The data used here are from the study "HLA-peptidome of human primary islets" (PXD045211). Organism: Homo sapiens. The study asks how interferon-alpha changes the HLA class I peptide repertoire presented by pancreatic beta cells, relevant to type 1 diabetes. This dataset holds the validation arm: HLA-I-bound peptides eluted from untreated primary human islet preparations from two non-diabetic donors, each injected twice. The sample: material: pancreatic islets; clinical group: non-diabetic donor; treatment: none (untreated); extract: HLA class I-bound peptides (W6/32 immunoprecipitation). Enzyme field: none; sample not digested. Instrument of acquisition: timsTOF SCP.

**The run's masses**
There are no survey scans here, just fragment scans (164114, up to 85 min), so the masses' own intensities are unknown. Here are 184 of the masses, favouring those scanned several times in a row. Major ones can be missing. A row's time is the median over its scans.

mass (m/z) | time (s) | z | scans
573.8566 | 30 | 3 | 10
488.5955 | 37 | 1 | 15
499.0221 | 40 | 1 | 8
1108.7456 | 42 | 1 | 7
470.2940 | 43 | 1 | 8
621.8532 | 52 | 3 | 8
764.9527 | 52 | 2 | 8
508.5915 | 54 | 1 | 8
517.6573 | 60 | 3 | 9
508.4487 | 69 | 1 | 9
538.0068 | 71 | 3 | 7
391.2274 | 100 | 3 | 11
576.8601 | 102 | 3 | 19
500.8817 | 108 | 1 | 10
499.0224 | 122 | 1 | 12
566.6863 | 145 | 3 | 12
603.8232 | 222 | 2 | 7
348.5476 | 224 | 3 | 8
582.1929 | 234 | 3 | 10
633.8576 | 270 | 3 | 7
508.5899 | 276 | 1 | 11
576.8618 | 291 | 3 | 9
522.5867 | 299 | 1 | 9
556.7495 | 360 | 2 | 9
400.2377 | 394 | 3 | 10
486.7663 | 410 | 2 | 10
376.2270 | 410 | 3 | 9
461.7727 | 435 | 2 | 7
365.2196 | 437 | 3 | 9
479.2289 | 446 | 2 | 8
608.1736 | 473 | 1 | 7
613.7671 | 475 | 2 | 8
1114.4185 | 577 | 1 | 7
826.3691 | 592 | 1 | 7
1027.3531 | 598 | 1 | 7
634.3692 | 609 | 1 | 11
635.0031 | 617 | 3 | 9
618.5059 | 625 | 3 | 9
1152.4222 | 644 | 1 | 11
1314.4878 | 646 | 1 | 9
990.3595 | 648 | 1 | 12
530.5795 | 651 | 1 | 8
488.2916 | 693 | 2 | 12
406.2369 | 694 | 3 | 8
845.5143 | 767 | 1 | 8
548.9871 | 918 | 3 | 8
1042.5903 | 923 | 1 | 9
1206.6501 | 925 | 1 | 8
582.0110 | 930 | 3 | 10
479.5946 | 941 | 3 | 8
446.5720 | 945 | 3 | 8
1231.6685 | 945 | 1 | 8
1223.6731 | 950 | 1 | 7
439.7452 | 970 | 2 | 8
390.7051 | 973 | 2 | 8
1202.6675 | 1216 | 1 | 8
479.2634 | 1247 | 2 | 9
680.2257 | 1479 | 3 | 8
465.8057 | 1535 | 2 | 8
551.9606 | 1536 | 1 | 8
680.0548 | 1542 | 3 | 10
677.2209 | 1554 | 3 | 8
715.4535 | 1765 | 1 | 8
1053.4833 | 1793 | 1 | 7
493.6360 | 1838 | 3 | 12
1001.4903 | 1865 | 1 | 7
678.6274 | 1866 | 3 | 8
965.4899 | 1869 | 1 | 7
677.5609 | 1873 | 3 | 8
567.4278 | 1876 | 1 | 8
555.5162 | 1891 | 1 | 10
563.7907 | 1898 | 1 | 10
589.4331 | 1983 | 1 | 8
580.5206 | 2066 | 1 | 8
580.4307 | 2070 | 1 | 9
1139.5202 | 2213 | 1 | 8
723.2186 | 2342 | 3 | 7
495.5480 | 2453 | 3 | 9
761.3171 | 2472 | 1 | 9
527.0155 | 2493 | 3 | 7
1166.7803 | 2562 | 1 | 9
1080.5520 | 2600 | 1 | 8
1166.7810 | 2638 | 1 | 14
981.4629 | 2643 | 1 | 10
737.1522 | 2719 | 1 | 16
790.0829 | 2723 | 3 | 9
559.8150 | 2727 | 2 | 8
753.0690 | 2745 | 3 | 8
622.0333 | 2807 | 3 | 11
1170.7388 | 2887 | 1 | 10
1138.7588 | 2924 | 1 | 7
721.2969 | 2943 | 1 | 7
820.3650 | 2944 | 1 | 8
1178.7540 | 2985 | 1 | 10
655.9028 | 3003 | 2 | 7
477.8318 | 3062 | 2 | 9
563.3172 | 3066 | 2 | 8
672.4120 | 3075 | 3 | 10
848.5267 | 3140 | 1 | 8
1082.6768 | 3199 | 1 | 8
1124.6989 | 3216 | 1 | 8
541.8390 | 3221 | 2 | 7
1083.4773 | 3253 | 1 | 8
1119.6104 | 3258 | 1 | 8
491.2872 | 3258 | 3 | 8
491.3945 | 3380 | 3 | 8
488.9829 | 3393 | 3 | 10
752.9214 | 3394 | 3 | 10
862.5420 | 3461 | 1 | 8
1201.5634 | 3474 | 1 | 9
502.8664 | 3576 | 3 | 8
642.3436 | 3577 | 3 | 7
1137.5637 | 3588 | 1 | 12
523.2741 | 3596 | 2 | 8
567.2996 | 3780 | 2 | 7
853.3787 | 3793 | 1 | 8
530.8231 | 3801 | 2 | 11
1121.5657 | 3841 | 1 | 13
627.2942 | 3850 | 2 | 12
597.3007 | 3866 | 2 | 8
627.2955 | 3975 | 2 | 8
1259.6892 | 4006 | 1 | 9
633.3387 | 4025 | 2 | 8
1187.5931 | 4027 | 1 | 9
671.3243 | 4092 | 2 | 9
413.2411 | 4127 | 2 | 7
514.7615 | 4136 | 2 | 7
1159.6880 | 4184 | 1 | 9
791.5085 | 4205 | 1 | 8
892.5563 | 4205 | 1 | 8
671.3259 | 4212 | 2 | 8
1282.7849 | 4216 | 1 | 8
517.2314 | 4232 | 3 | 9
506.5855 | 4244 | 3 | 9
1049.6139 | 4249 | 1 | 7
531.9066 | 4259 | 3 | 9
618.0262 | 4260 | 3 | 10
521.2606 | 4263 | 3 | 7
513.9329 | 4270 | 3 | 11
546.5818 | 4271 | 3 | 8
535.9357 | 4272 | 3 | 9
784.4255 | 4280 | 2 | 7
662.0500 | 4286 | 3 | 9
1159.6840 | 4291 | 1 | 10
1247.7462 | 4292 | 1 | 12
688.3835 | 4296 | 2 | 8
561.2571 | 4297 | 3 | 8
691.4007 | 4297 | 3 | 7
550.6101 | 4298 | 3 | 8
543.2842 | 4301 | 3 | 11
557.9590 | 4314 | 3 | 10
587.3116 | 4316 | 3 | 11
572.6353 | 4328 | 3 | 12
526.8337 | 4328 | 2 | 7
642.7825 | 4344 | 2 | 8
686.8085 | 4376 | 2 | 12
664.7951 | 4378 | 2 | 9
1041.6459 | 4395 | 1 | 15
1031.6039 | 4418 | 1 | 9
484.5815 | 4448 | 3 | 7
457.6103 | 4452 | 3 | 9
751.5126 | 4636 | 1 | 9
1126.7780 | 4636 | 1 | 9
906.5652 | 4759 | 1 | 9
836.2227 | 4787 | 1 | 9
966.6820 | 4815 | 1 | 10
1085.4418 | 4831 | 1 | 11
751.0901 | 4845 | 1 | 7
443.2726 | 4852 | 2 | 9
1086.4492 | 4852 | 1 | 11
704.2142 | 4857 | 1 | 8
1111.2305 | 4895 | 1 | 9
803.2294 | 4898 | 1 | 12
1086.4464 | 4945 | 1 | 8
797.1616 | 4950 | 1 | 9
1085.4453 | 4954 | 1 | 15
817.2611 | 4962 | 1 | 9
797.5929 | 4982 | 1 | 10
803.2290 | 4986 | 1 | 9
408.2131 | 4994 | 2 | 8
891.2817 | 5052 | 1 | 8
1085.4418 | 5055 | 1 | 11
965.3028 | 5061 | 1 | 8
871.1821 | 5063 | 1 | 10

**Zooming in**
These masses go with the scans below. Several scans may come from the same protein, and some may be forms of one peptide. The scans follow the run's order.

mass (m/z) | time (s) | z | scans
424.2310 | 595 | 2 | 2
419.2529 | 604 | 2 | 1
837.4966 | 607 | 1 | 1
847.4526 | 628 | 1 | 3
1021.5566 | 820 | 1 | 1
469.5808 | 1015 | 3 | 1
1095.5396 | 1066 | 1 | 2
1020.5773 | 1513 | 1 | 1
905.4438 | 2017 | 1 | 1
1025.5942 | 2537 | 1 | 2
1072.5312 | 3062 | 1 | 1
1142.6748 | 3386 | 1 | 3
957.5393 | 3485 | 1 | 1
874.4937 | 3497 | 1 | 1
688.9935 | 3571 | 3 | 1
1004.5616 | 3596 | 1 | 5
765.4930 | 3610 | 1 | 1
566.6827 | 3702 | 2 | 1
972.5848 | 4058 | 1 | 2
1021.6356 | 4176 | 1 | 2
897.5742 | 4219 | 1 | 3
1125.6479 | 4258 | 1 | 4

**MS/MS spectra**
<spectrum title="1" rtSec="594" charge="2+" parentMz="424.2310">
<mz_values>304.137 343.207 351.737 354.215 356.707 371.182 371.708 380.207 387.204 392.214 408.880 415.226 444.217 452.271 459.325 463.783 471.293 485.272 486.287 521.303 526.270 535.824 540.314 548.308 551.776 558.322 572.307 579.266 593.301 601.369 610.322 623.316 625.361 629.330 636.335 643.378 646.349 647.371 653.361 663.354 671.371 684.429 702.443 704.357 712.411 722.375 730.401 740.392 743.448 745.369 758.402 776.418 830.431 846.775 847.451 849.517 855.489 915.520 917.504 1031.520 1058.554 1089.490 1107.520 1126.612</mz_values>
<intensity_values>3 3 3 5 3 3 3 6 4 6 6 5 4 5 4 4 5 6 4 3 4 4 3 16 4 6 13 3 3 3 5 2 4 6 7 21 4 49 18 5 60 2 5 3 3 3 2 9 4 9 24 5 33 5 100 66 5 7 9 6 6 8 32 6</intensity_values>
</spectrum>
Assignment: AEVKGSVSA
Chance of being right: 99%
Identified fragments: y6 at 548.308 | y7 +V at 647.371 | y8 +E at 776.418 | b5 at 485.272 | b6 +S at 572.307 | b7 +V at 671.371 | b8 +S at 758.402 | y8-NH3++ at 380.207 | b7-H2O at 653.361 | b8-H2O at 740.392 | a7 at 643.378 | a8 at 730.401 | precursor-H2O++ at 415.226 | precursor at 847.451

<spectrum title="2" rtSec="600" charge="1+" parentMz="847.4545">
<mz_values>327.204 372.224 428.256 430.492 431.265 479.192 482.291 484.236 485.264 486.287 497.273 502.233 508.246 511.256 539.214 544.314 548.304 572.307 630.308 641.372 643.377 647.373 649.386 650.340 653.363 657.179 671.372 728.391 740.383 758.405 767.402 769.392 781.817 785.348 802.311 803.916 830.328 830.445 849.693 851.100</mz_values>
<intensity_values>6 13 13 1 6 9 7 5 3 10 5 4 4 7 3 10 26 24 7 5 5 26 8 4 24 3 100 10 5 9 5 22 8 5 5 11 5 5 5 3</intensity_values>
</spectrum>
Same neutral mass as scan 1, in a different charge state and at about the same time. Recurring here: scan 1's b6, b7, b8, y6 and y7.
Assignment: AEVKGSVSA
Chance of being right: 99%
Identified fragments: y6 at 548.304 | y7 +V at 647.373 | b6 at 572.307 | b7 +V at 671.372 | b8 +S at 758.405 | b7-H2O at 653.363 | a6 at 544.314 | a7 at 643.377 | int VKGS at 372.224

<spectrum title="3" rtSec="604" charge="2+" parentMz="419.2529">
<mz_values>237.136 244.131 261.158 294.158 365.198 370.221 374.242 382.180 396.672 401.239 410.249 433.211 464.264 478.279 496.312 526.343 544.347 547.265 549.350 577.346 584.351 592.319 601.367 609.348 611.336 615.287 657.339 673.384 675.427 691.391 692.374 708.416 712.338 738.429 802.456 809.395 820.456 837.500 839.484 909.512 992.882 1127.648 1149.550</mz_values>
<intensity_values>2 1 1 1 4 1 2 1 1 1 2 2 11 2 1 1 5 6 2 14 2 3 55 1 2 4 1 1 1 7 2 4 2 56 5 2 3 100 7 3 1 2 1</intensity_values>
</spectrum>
Assignment: VHGGLINK
Chance of being right: 50%
Alternative assignments: VHGGILNK, probability 50%
Leucine and isoleucine cannot be told apart here.
Identified fragments under the best match: y2 +NK at 261.158 | y3 +I at 374.242 | y5 +GL at 544.347 | y6 +G at 601.367 | y7 +H at 738.429 | b2 +VH at 237.136 | b3 +G at 294.158 | b5 +GL at 464.264 | b6 +I at 577.346 | b7 +N at 691.391 | y2-NH3 at 244.131 | b7-H2O at 673.384 | a6 at 549.350 | precursor-H2O++ at 410.249 | precursor at 837.500 | int HGGL at 365.198

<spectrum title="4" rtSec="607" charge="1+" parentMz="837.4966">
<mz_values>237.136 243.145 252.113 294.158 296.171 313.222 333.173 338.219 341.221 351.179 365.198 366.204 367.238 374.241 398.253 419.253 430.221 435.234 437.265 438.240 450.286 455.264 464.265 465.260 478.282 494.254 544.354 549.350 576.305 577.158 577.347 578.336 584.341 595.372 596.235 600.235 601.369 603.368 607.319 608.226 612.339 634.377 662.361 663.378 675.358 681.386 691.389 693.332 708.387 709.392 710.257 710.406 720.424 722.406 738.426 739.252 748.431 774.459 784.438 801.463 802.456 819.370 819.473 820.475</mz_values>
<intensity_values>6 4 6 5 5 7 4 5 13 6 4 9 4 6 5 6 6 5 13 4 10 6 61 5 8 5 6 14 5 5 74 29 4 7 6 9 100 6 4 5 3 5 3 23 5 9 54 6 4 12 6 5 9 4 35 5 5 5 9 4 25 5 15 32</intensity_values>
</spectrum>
Assignment: VHGGLINK
Chance of being right: 50%
Alternative assignments: VHGGILNK, probability 50%
Leucine and isoleucine cannot be told apart here.
Identified fragments under the best match: y3 +INK at 374.241 | y5 +GL at 544.354 | y6 +G at 601.369 | y7 +H at 738.426 | b2 +VH at 237.136 | b3 +G at 294.158 | b4 +G at 351.179 | b5 +L at 464.265 | b6 +I at 577.347 | b7 +N at 691.389 | y2-H2O at 243.145 | y6-NH3 at 584.341 | b4-H2O at 333.173 | a6 at 549.350 | precursor-NH3 at 820.475 | int HGG at 252.113 | int LIN at 341.221 | int HGGL at 365.198 | b5 isotope at 465.260

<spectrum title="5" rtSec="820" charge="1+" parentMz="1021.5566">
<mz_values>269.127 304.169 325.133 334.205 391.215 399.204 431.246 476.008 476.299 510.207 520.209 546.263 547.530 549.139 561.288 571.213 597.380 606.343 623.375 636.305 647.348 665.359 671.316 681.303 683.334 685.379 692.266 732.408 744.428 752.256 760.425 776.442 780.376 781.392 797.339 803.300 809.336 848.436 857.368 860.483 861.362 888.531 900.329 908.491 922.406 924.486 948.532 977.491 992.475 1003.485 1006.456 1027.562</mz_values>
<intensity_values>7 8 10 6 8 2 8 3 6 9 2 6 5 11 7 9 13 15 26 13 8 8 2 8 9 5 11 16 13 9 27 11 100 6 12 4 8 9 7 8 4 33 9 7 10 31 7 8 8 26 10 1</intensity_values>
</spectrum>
Assignment: LKPHFHKD
Chance of being right: 98%
Identified fragments: y3 +HKD at 399.204 | y4 +F at 546.263 | y5 +H at 683.334 | y6 +P at 780.376 | y7 +K at 908.491 | b4 at 476.299 | b5 +F at 623.375 | b6 +H at 760.425 | b7 +K at 888.531 | b5-NH3 at 606.343 | int PHFHK at 647.348 | y6 isotope at 781.392

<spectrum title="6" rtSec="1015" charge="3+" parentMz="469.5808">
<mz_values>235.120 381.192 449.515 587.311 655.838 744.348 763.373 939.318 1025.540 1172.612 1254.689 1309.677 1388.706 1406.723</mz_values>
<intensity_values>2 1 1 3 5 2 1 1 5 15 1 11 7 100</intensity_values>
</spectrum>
Assignment: PHFHKDWQRR
Chance of being right: 90%
Identified fragments: y7 at 1025.540 | y8 +F at 1172.612 | y9 +H at 1309.677 | b2 +PH at 235.120 | b6-H2O at 744.348 | precursor at 1406.723 | int HKD at 381.192

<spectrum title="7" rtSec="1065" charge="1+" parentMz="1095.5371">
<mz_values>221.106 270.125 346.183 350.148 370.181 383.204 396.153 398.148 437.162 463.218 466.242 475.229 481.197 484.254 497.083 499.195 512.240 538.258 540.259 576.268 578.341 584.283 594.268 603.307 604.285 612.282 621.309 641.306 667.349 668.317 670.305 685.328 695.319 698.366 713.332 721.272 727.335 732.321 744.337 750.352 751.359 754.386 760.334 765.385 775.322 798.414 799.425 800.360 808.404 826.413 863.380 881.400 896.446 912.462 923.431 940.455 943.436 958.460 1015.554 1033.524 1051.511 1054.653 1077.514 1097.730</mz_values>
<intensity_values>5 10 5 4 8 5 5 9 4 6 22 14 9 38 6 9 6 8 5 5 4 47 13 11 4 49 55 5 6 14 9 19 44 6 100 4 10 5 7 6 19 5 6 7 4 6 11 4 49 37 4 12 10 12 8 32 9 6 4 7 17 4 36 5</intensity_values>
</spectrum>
Assignment: TIMEHTLNH
Chance of being right: 99%
Identified fragments: y2 +NH at 270.125 | y3 +L at 383.204 | y4 +T at 484.254 | y5 +H at 621.309 | y6 +E at 750.352 | y7 +M at 881.400 | b3 +TIM at 346.183 | b4 +E at 475.229 | b5 +H at 612.282 | b6 +T at 713.332 | b7 +L at 826.413 | b8 +N at 940.455 | y4-H2O at 466.242 | y5-H2O at 603.307 | y5-NH3 at 604.285 | y7-H2O at 863.380 | b5-H2O at 594.268 | b6-H2O at 695.319 | b7-H2O at 808.404 | b8-NH3 at 923.431 | a5 at 584.283 | a6 at 685.328 | a7 at 798.414 | a8 at 912.462 | precursor-H2O at 1077.514 | int MEH at 398.148 | int MEHT at 499.195

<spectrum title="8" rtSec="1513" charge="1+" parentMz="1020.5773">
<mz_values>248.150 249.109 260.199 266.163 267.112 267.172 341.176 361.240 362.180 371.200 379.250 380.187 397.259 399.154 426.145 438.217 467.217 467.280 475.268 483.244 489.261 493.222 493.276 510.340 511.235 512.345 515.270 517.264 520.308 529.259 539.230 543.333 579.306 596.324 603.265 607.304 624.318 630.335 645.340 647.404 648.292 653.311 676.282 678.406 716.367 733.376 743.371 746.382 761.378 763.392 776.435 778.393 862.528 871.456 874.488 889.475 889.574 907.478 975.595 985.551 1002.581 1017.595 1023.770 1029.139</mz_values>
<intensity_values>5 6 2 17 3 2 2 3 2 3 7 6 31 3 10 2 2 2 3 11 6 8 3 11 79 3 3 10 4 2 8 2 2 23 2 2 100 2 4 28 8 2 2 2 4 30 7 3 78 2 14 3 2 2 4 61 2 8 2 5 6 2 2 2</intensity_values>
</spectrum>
Assignment: LMEHIHKL
Chance of being right: 99%
Identified fragments: y2 +KL at 260.199 | y3 +H at 397.259 | y4 +I at 510.340 | y5 +H at 647.404 | y6 +E at 776.435 | y7 +M at 907.478 | b4 at 511.235 | b5 +I at 624.318 | b6 +H at 761.378 | b7 +K at 889.475 | y3-H2O at 379.250 | b4-H2O at 493.222 | b6-H2O at 743.371 | b7-H2O at 871.456 | a4 at 483.244 | a5 at 596.324 | a6 at 733.376 | precursor-H2O at 1002.581 | int HK at 266.163 | int EH at 267.112

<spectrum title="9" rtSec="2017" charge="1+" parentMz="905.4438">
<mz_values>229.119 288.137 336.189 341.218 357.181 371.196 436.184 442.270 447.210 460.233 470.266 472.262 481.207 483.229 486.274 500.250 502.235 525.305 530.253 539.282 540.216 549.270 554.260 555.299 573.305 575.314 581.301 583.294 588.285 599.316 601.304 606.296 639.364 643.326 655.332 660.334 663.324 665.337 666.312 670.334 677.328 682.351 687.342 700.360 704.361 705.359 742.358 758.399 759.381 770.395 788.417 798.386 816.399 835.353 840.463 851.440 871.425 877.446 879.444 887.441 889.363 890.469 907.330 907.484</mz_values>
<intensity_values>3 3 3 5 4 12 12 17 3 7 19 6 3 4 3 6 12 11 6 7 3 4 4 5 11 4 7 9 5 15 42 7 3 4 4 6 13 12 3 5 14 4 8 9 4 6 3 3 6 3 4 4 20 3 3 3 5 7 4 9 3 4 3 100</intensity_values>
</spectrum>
Assignment: VEAGLMSQA
Chance of being right: 99%
Identified fragments: y4 at 436.184 | y5 +L at 549.270 | y6 +G at 606.296 | y7 +A at 677.328 | b2 +VE at 229.119 | b4 +AG at 357.181 | b5 +L at 470.266 | b6 +M at 601.304 | b8 +SQ at 816.399 | y6-H2O at 588.285 | b6-H2O at 583.294 | b7-H2O at 670.334 | b8-H2O at 798.386 | a5 at 442.270 | a6 at 573.305 | precursor-H2O at 887.441 | int EAGL at 371.196

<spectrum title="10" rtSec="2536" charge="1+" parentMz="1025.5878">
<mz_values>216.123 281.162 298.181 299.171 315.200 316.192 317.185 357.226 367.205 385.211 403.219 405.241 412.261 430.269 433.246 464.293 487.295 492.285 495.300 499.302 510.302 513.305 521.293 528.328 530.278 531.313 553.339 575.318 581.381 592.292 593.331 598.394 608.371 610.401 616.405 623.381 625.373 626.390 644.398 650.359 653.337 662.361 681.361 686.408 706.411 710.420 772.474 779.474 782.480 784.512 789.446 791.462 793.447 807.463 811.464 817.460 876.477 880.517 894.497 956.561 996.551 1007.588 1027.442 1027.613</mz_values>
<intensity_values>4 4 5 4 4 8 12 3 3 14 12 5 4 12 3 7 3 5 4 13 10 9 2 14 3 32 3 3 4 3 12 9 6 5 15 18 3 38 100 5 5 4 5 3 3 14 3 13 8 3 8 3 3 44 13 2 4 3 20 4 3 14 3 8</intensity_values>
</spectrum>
Assignment: TLTSKLYSL
Chance of being right: 99%
Identified fragments: y4 at 495.300 | y5 +K at 623.381 | y6 +S at 710.420 | y7 +T at 811.464 | b3 +TLT at 316.192 | b4 +S at 403.219 | b5 +K at 531.313 | b6 +L at 644.398 | b7 +Y at 807.463 | b8 +S at 894.497 | y7-H2O at 793.447 | b4-H2O at 385.211 | b5-H2O at 513.305 | b6-H2O at 626.390 | b7-H2O at 789.446 | b8-H2O at 876.477 | a6 at 616.405 | a7 at 779.474 | precursor-H2O at 1007.588 | int TSK-H2O at 299.171 | int TSK at 317.185 | int LTSK at 430.269 | int SKLY at 492.285

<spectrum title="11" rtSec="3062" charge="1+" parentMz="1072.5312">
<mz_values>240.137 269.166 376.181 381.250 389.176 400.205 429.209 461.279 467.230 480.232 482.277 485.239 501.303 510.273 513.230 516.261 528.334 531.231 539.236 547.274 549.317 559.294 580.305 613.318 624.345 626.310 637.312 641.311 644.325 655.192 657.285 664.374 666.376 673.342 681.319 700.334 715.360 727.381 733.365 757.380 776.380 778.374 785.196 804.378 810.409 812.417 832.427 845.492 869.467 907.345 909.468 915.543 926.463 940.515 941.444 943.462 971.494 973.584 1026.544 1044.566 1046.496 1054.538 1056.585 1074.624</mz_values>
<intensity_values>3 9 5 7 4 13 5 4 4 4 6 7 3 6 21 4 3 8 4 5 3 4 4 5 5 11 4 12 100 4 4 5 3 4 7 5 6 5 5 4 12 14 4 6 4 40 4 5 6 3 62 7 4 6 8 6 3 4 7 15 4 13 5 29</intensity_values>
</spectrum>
Assignment: YPPAPFMHI
Chance of being right: 99%
Identified fragments: y2 +HI at 269.166 | y3 +M at 400.205 | y4 +F at 547.274 | y5 +P at 644.325 | y6 +A at 715.360 | y7 +P at 812.417 | y8 +P at 909.468 | b4 at 429.209 | b6 +PF at 673.342 | b7 +M at 804.378 | b8 +H at 941.444 | a7 at 776.380 | precursor-H2O at 1054.538 | int PPAPF at 510.273 | int PFMH at 513.230 | int PPAPFM at 641.311 | int PAPFMH at 681.319

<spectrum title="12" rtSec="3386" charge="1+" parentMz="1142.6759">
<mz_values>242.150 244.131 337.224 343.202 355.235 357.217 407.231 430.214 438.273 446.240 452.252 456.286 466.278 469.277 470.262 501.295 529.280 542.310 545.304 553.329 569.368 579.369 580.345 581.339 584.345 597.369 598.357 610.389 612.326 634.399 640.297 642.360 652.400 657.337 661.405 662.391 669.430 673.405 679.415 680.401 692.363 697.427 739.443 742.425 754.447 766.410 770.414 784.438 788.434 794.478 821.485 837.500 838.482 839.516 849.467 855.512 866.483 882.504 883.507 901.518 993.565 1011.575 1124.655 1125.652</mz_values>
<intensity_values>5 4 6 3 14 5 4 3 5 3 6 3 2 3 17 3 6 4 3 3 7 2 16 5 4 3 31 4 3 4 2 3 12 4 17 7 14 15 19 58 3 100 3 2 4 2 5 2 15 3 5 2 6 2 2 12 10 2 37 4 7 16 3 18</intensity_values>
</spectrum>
Assignment: QLIDKVWQL
Chance of being right: 99%
Identified fragments: y3 +WQL at 446.240 | y4 +V at 545.304 | y5 +K at 673.405 | y6 +D at 788.434 | y7 +I at 901.518 | b2 +QL at 242.150 | b3 +I at 355.235 | b4 +D at 470.262 | b5 +K at 598.357 | b6 +V at 697.427 | b7 +W at 883.507 | b4-H2O at 452.252 | b5-H2O at 580.345 | b6-H2O at 679.415 | b6-NH3 at 680.401 | b7-NH3 at 866.483 | a6 at 669.430 | a7 at 855.512 | precursor-H2O at 1124.655 | int DK at 244.131 | int DKV at 343.202 | int IDK at 357.217 | int IDKV at 456.286 | int DKVW at 529.280 | int KVWQ at 542.310 | b5-H2O isotope at 581.339

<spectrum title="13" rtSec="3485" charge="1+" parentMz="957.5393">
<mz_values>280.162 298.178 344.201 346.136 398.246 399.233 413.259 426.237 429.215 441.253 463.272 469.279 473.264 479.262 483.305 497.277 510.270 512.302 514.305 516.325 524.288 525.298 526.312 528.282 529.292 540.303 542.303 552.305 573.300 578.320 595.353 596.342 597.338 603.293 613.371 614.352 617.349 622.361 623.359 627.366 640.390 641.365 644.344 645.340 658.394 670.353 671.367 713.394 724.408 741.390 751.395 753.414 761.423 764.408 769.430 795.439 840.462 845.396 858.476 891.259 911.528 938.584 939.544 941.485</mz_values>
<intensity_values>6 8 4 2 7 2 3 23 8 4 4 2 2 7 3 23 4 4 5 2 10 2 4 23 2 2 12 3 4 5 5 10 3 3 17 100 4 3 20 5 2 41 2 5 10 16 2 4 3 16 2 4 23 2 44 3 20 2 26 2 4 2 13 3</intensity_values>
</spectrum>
Assignment: VPFPSIQAV
Chance of being right: 99%
Identified fragments: y6 at 614.352 | y7 +F at 761.423 | y8 +P at 858.476 | b3 +VPF at 344.201 | b4 +P at 441.253 | b5 +S at 528.282 | b6 +I at 641.365 | b7 +Q at 769.430 | b8 +A at 840.462 | y6-H2O at 596.342 | y6-NH3 at 597.338 | b5-H2O at 510.270 | b6-H2O at 623.359 | a4 at 413.259 | a6 at 613.371 | precursor-H2O at 939.544 | int PSI-H2O at 280.162 | int PSI at 298.178 | int PSIQ at 426.237 | int PFPS at 429.215 | int PSIQA at 497.277 | int PFPSI at 542.303 | int PFPSIQ at 670.353 | b5 isotope at 529.292 | int PFPSIQ isotope at 671.367

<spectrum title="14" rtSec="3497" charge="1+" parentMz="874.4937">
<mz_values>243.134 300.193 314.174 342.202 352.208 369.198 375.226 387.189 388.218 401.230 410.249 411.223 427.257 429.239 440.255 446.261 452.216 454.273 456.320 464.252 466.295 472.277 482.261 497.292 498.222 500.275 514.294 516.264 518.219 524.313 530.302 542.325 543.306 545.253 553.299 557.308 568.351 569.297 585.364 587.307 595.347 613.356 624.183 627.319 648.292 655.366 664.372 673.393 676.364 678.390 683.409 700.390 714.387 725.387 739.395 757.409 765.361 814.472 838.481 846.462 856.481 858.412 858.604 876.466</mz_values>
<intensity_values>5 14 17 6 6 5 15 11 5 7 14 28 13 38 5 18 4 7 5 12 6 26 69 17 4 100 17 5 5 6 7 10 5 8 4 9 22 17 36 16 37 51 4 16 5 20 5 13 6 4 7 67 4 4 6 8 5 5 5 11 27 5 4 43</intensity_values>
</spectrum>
Assignment: SVLEALSGV
Chance of being right: 99%
Identified fragments: y4 at 375.226 | y5 +A at 446.261 | b3 +SVL at 300.193 | b4 +E at 429.239 | b5 +A at 500.275 | b6 +L at 613.356 | b7 +S at 700.390 | b8 +G at 757.409 | b4-H2O at 411.223 | b5-H2O at 482.261 | b6-H2O at 595.347 | b8-H2O at 739.395 | a5 at 472.277 | a6 at 585.364 | precursor-H2O at 856.481 | int LE at 243.134 | int LEA at 314.174 | int VLE at 342.202 | int LEAL at 427.257

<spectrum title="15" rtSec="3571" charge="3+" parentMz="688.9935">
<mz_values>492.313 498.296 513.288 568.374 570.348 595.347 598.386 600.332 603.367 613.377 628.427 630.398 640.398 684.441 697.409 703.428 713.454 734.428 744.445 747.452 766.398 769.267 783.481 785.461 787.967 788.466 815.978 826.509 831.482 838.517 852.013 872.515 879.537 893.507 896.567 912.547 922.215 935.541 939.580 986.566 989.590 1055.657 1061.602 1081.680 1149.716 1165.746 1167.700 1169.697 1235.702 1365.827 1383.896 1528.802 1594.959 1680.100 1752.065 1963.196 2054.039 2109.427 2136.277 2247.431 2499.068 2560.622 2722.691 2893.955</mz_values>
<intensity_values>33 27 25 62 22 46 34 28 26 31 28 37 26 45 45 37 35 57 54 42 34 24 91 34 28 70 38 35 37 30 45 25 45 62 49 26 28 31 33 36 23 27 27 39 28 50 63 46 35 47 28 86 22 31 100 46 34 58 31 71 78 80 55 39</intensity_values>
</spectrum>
Assignment: unknown

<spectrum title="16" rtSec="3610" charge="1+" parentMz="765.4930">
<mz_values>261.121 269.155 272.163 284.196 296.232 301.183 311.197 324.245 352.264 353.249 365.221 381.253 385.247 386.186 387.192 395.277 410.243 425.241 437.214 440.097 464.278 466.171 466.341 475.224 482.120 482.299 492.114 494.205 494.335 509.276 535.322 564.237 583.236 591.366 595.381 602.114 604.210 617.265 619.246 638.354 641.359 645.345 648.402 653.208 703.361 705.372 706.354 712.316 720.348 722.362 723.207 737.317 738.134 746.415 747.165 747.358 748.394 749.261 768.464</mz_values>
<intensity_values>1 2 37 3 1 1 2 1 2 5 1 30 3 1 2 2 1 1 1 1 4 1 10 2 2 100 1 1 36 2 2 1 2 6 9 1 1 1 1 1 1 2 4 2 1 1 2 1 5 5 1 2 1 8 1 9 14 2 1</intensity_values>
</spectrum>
Assignment: VAIPLPGV
Chance of being right: 99%
Identified fragments: y3 +PGV at 272.163 | y4 +L at 385.247 | y5 +P at 482.299 | y6 +I at 595.381 | b3 +VAI at 284.196 | b4 +P at 381.253 | b5 +L at 494.335 | b7 +PG at 648.402 | a5 at 466.341 | int PLPG at 365.221

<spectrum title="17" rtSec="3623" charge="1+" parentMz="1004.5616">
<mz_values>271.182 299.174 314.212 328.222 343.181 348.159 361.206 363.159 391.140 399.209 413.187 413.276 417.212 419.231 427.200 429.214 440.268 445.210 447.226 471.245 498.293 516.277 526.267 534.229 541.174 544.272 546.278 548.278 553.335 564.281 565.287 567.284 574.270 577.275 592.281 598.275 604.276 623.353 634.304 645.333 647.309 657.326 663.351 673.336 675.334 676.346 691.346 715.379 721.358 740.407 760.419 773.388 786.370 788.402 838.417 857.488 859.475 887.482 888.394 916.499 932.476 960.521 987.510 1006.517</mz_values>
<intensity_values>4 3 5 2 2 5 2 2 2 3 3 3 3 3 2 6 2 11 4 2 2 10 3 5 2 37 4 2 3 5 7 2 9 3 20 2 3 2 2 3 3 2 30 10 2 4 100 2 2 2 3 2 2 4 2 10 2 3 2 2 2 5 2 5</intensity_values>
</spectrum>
Assignment: FPPSYVPVV
Chance of being right: 99%
Identified fragments: y3 +PVV at 314.212 | y4 +V at 413.276 | y6 +SY at 663.351 | y7 +P at 760.419 | y8 +P at 857.488 | b4 at 429.214 | b5 +Y at 592.281 | b6 +V at 691.346 | b7 +P at 788.402 | b8 +V at 887.482 | b5-H2O at 574.270 | b6-H2O at 673.336 | a5 at 564.281 | a8 at 859.475 | precursor-NH3 at 987.510 | int PSY at 348.159 | int PPSY at 445.210 | int PSYV at 447.226 | int PPSYV at 544.272

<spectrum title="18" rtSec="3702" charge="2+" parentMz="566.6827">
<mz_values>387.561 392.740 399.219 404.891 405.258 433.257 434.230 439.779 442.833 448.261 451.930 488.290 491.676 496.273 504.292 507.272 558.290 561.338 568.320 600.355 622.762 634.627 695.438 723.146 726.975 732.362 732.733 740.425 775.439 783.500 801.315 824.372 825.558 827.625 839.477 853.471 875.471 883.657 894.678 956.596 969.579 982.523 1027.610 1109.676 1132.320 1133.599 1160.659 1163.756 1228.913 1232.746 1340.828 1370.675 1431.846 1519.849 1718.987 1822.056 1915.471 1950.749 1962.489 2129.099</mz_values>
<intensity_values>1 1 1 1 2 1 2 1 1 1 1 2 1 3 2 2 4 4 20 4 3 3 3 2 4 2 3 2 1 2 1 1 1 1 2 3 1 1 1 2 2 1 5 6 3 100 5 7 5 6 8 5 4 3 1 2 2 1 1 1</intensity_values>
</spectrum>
Assignment: none found

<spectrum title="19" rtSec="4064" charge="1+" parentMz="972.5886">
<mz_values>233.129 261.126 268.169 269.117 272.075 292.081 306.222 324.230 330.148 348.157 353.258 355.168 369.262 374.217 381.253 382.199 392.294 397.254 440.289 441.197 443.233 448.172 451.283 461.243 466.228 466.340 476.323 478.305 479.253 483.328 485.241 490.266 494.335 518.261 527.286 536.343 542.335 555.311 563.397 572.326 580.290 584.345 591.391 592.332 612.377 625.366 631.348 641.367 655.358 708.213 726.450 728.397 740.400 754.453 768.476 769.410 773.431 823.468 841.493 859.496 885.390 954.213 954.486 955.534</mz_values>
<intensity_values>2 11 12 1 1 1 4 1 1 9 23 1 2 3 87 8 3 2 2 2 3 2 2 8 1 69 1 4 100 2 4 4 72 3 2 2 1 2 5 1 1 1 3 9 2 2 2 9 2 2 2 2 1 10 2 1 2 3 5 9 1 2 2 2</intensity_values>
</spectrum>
Assignment: LPIGIPYSI
Chance of being right: 99%
Identified fragments: y3 +YSI at 382.199 | y4 +P at 479.253 | y5 +I at 592.332 | y8 +PIG at 859.496 | b3 +LPI at 324.230 | b4 +G at 381.253 | b5 +I at 494.335 | b6 +P at 591.391 | b7 +Y at 754.453 | b8 +S at 841.493 | y4-H2O at 461.243 | y6-H2O at 631.348 | b5-H2O at 476.323 | b8-H2O at 823.468 | a4 at 353.258 | a5 at 466.340 | a6 at 563.397 | a7 at 726.450 | int PY-CO at 233.129 | int PY at 261.126 | int PIG at 268.169 | int PYS-H2O at 330.148 | int PYS at 348.157 | int PIGIP at 478.305 | int PIGIPY at 641.367

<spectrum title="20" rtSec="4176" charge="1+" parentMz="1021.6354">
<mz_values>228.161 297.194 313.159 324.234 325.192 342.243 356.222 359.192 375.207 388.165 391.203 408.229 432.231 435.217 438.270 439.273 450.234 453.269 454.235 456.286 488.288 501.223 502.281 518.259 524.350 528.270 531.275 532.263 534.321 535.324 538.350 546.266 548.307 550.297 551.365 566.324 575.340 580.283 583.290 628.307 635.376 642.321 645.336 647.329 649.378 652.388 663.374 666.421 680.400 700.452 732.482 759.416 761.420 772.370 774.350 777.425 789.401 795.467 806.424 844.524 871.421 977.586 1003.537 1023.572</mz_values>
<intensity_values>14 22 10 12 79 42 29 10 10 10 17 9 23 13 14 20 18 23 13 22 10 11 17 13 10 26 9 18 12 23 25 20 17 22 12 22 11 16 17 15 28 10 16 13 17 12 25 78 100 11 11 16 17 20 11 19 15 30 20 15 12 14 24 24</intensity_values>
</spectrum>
Assignment: ILEPLNPLL
Chance of being right: 99%
Identified fragments: y3 +PLL at 342.243 | y4 +N at 456.286 | y6 +PL at 666.421 | y7 +E at 795.467 | b3 +ILE at 356.222 | b4 +P at 453.269 | b6 +LN at 680.400 | y3-H2O at 324.234 | y4-H2O at 438.270 | y6-NH3 at 649.378 | b6-NH3 at 663.374 | int PLN at 325.192 | int EPLN at 454.235 | int PLNPL at 535.324

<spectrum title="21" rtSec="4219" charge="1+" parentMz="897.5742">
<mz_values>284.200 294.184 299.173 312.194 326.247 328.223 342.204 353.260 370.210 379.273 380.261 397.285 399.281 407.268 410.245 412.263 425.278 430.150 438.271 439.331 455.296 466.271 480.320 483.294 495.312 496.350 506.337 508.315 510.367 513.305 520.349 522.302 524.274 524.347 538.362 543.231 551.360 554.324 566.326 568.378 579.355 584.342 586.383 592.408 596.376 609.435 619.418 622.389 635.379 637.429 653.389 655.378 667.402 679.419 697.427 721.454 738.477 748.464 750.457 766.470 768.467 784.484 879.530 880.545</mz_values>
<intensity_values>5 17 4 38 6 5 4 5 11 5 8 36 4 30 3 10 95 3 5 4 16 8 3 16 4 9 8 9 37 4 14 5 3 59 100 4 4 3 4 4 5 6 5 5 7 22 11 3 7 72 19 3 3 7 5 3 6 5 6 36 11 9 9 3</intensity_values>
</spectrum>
Assignment: LPTILVEI
Chance of being right: 95%
Identified fragments: y5 at 586.383 | y7 +PT at 784.484 | b3 +LPT at 312.194 | b4 +I at 425.278 | b5 +L at 538.362 | b6 +V at 637.429 | b7 +E at 766.470 | y3-H2O at 342.204 | y5-H2O at 568.378 | b4-H2O at 407.268 | b5-H2O at 520.349 | b6-H2O at 619.418 | b7-H2O at 748.464 | a3 at 284.200 | a4 at 397.285 | a5 at 510.367 | a6 at 609.435 | a7 at 738.477 | precursor-NH3 at 880.545 | int ILV at 326.247 | int TIL at 328.223 | int PTILV at 524.347 | int PTILVE at 653.389

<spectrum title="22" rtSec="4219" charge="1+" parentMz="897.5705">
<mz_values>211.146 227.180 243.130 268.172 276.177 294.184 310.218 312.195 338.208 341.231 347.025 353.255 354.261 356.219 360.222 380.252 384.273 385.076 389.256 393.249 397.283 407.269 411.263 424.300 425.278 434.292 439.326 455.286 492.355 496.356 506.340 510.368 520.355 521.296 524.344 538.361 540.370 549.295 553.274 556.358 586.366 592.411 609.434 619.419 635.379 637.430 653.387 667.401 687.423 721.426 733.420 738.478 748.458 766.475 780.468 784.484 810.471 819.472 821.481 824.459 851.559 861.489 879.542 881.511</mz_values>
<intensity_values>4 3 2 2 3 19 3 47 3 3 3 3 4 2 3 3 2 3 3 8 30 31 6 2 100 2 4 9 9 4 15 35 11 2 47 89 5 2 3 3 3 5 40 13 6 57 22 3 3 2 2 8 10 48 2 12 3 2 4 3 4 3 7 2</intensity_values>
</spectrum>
The same precursor as scan 21 and at about the same time. Shared peaks include scan 21's b3, b4, b5, b6, b7 and y7.
Assignment: LPTILVEI
Chance of being right: 99%
Identified fragments: y3 +VEI at 360.222 | y6 +TIL at 687.423 | y7 +P at 784.484 | b2 +LP at 211.146 | b3 +T at 312.195 | b4 +I at 425.278 | b5 +L at 538.361 | b6 +V at 637.430 | b7 +E at 766.475 | y4-H2O at 455.286 | b4-H2O at 407.269 | b5-H2O at 520.355 | b6-H2O at 619.419 | b7-H2O at 748.458 | a4 at 397.283 | a5 at 510.368 | a6 at 609.434 | a7 at 738.478 | precursor-H2O at 879.542 | int IL at 227.180 | int PTILV at 524.344 | int PTILVE at 653.387

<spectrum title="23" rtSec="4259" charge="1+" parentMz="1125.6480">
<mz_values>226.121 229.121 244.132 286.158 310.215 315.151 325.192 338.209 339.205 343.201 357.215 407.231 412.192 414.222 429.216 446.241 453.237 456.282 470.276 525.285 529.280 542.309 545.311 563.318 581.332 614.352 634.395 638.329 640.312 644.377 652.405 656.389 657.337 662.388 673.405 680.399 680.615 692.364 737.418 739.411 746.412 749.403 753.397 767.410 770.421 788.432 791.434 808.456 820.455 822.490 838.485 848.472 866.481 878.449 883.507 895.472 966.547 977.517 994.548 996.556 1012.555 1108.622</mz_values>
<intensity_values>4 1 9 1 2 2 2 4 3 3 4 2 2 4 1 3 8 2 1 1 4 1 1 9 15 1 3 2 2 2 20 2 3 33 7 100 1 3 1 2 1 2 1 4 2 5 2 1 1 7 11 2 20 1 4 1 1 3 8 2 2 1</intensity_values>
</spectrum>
Compared with scan 12, this peptide measures about 17.03 Da lighter. Recurring here: that scan's y3, y4, y5 and y6. Shifted by that mass: that scan's b3 to 338.209, b4 to 453.237, b5 to 581.332, b6 to 680.399, b7 to 866.481.
Assignment: (pyro)-QLIDKVWQL
Chance of being right: 99%
Identified fragments: y3 +WQL at 446.241 | y4 +V at 545.311 | y5 +K at 673.405 | y6 +D at 788.432 | b3 +(pyro)-QLI at 338.209 | b4 +D at 453.237 | b5 +K at 581.332 | b6 +V at 680.399 | b7 +W at 866.481 | b8 +Q at 994.548 | y6-H2O at 770.421 | y7-H2O at 883.507 | b5-H2O at 563.318 | b6-H2O at 662.388 | b7-H2O at 848.472 | b8-NH3 at 977.517 | a3 at 310.215 | a6 at 652.405 | a7 at 838.485 | a8 at 966.547 | int ID at 229.121 | int DK at 244.132 | int VW at 286.158 | int WQ at 315.151 | int DKV at 343.201 | int IDK at 357.215 | int VWQ at 414.222 | int IDKV at 456.282 | int DKVW at 529.280 | int KVWQ at 542.309

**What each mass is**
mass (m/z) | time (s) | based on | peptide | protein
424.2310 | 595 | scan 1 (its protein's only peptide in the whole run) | AEVKGSVSA | RECQL5 (rests on one peptide)
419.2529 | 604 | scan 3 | VHGGLINK (I or L uncertain) | PFN1 (or a close relative)
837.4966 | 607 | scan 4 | VHGGLINK (I or L uncertain) | PFN1 (or a close relative)
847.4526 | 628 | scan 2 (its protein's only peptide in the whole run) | AEVKGSVSA | RECQL5 (rests on one peptide)
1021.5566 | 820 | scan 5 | LKPHFHKD | RPL13
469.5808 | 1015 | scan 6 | PHFHKDWQRR | RPL13
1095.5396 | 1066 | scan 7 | TIMEHTLNH | CPA1 (or a close relative)
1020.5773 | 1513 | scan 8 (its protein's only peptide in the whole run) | LMEHIHKL | RPL19 (rests on one peptide)
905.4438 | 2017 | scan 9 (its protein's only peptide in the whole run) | VEAGLMSQA | MIDN (rests on one peptide)
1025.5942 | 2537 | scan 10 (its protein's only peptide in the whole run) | TLTSKLYSL | UQCR10 (rests on one peptide)
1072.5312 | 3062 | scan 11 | YPPAPFMHI | UBAP2L
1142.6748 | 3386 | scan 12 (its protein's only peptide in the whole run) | QLIDKVWQL | SEC14L1 (rests on one peptide)
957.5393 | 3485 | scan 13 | VPFPSIQAV | CPA1
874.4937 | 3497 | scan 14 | SVLEALSGV | MX1 (or a close relative)
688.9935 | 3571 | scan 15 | unlabelled | -
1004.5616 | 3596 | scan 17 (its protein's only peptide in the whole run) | FPPSYVPVV | UGT2B10 (or a close relative) (rests on one peptide)
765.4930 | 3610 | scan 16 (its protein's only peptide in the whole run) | VAIPLPGV | PWP2 (rests on one peptide)
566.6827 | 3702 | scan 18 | unlabelled | -
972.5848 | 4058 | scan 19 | LPIGIPYSI | DEGS1
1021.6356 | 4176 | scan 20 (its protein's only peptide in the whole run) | ILEPLNPLL | GTF3C3 (rests on one peptide)
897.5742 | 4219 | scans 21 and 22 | LPTILVEI | HECTD1
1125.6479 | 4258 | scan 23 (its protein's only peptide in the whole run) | (pyro)-QLIDKVWQL | SEC14L1 (rests on one peptide)

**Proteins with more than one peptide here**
- Scans 5 and 6: 2 peptides of Large ribosomal subunit protein eL13 (RPL13, P26373). These scans cover residues 10-21 of its 211 residues.
- Scans 7 and 13: 2 peptides of Carboxypeptidase A1 (CPA1, P15085). These scans cover residues 67-75 and 409-417 of its 419 residues. 1 of the peptides could also come from a close relative.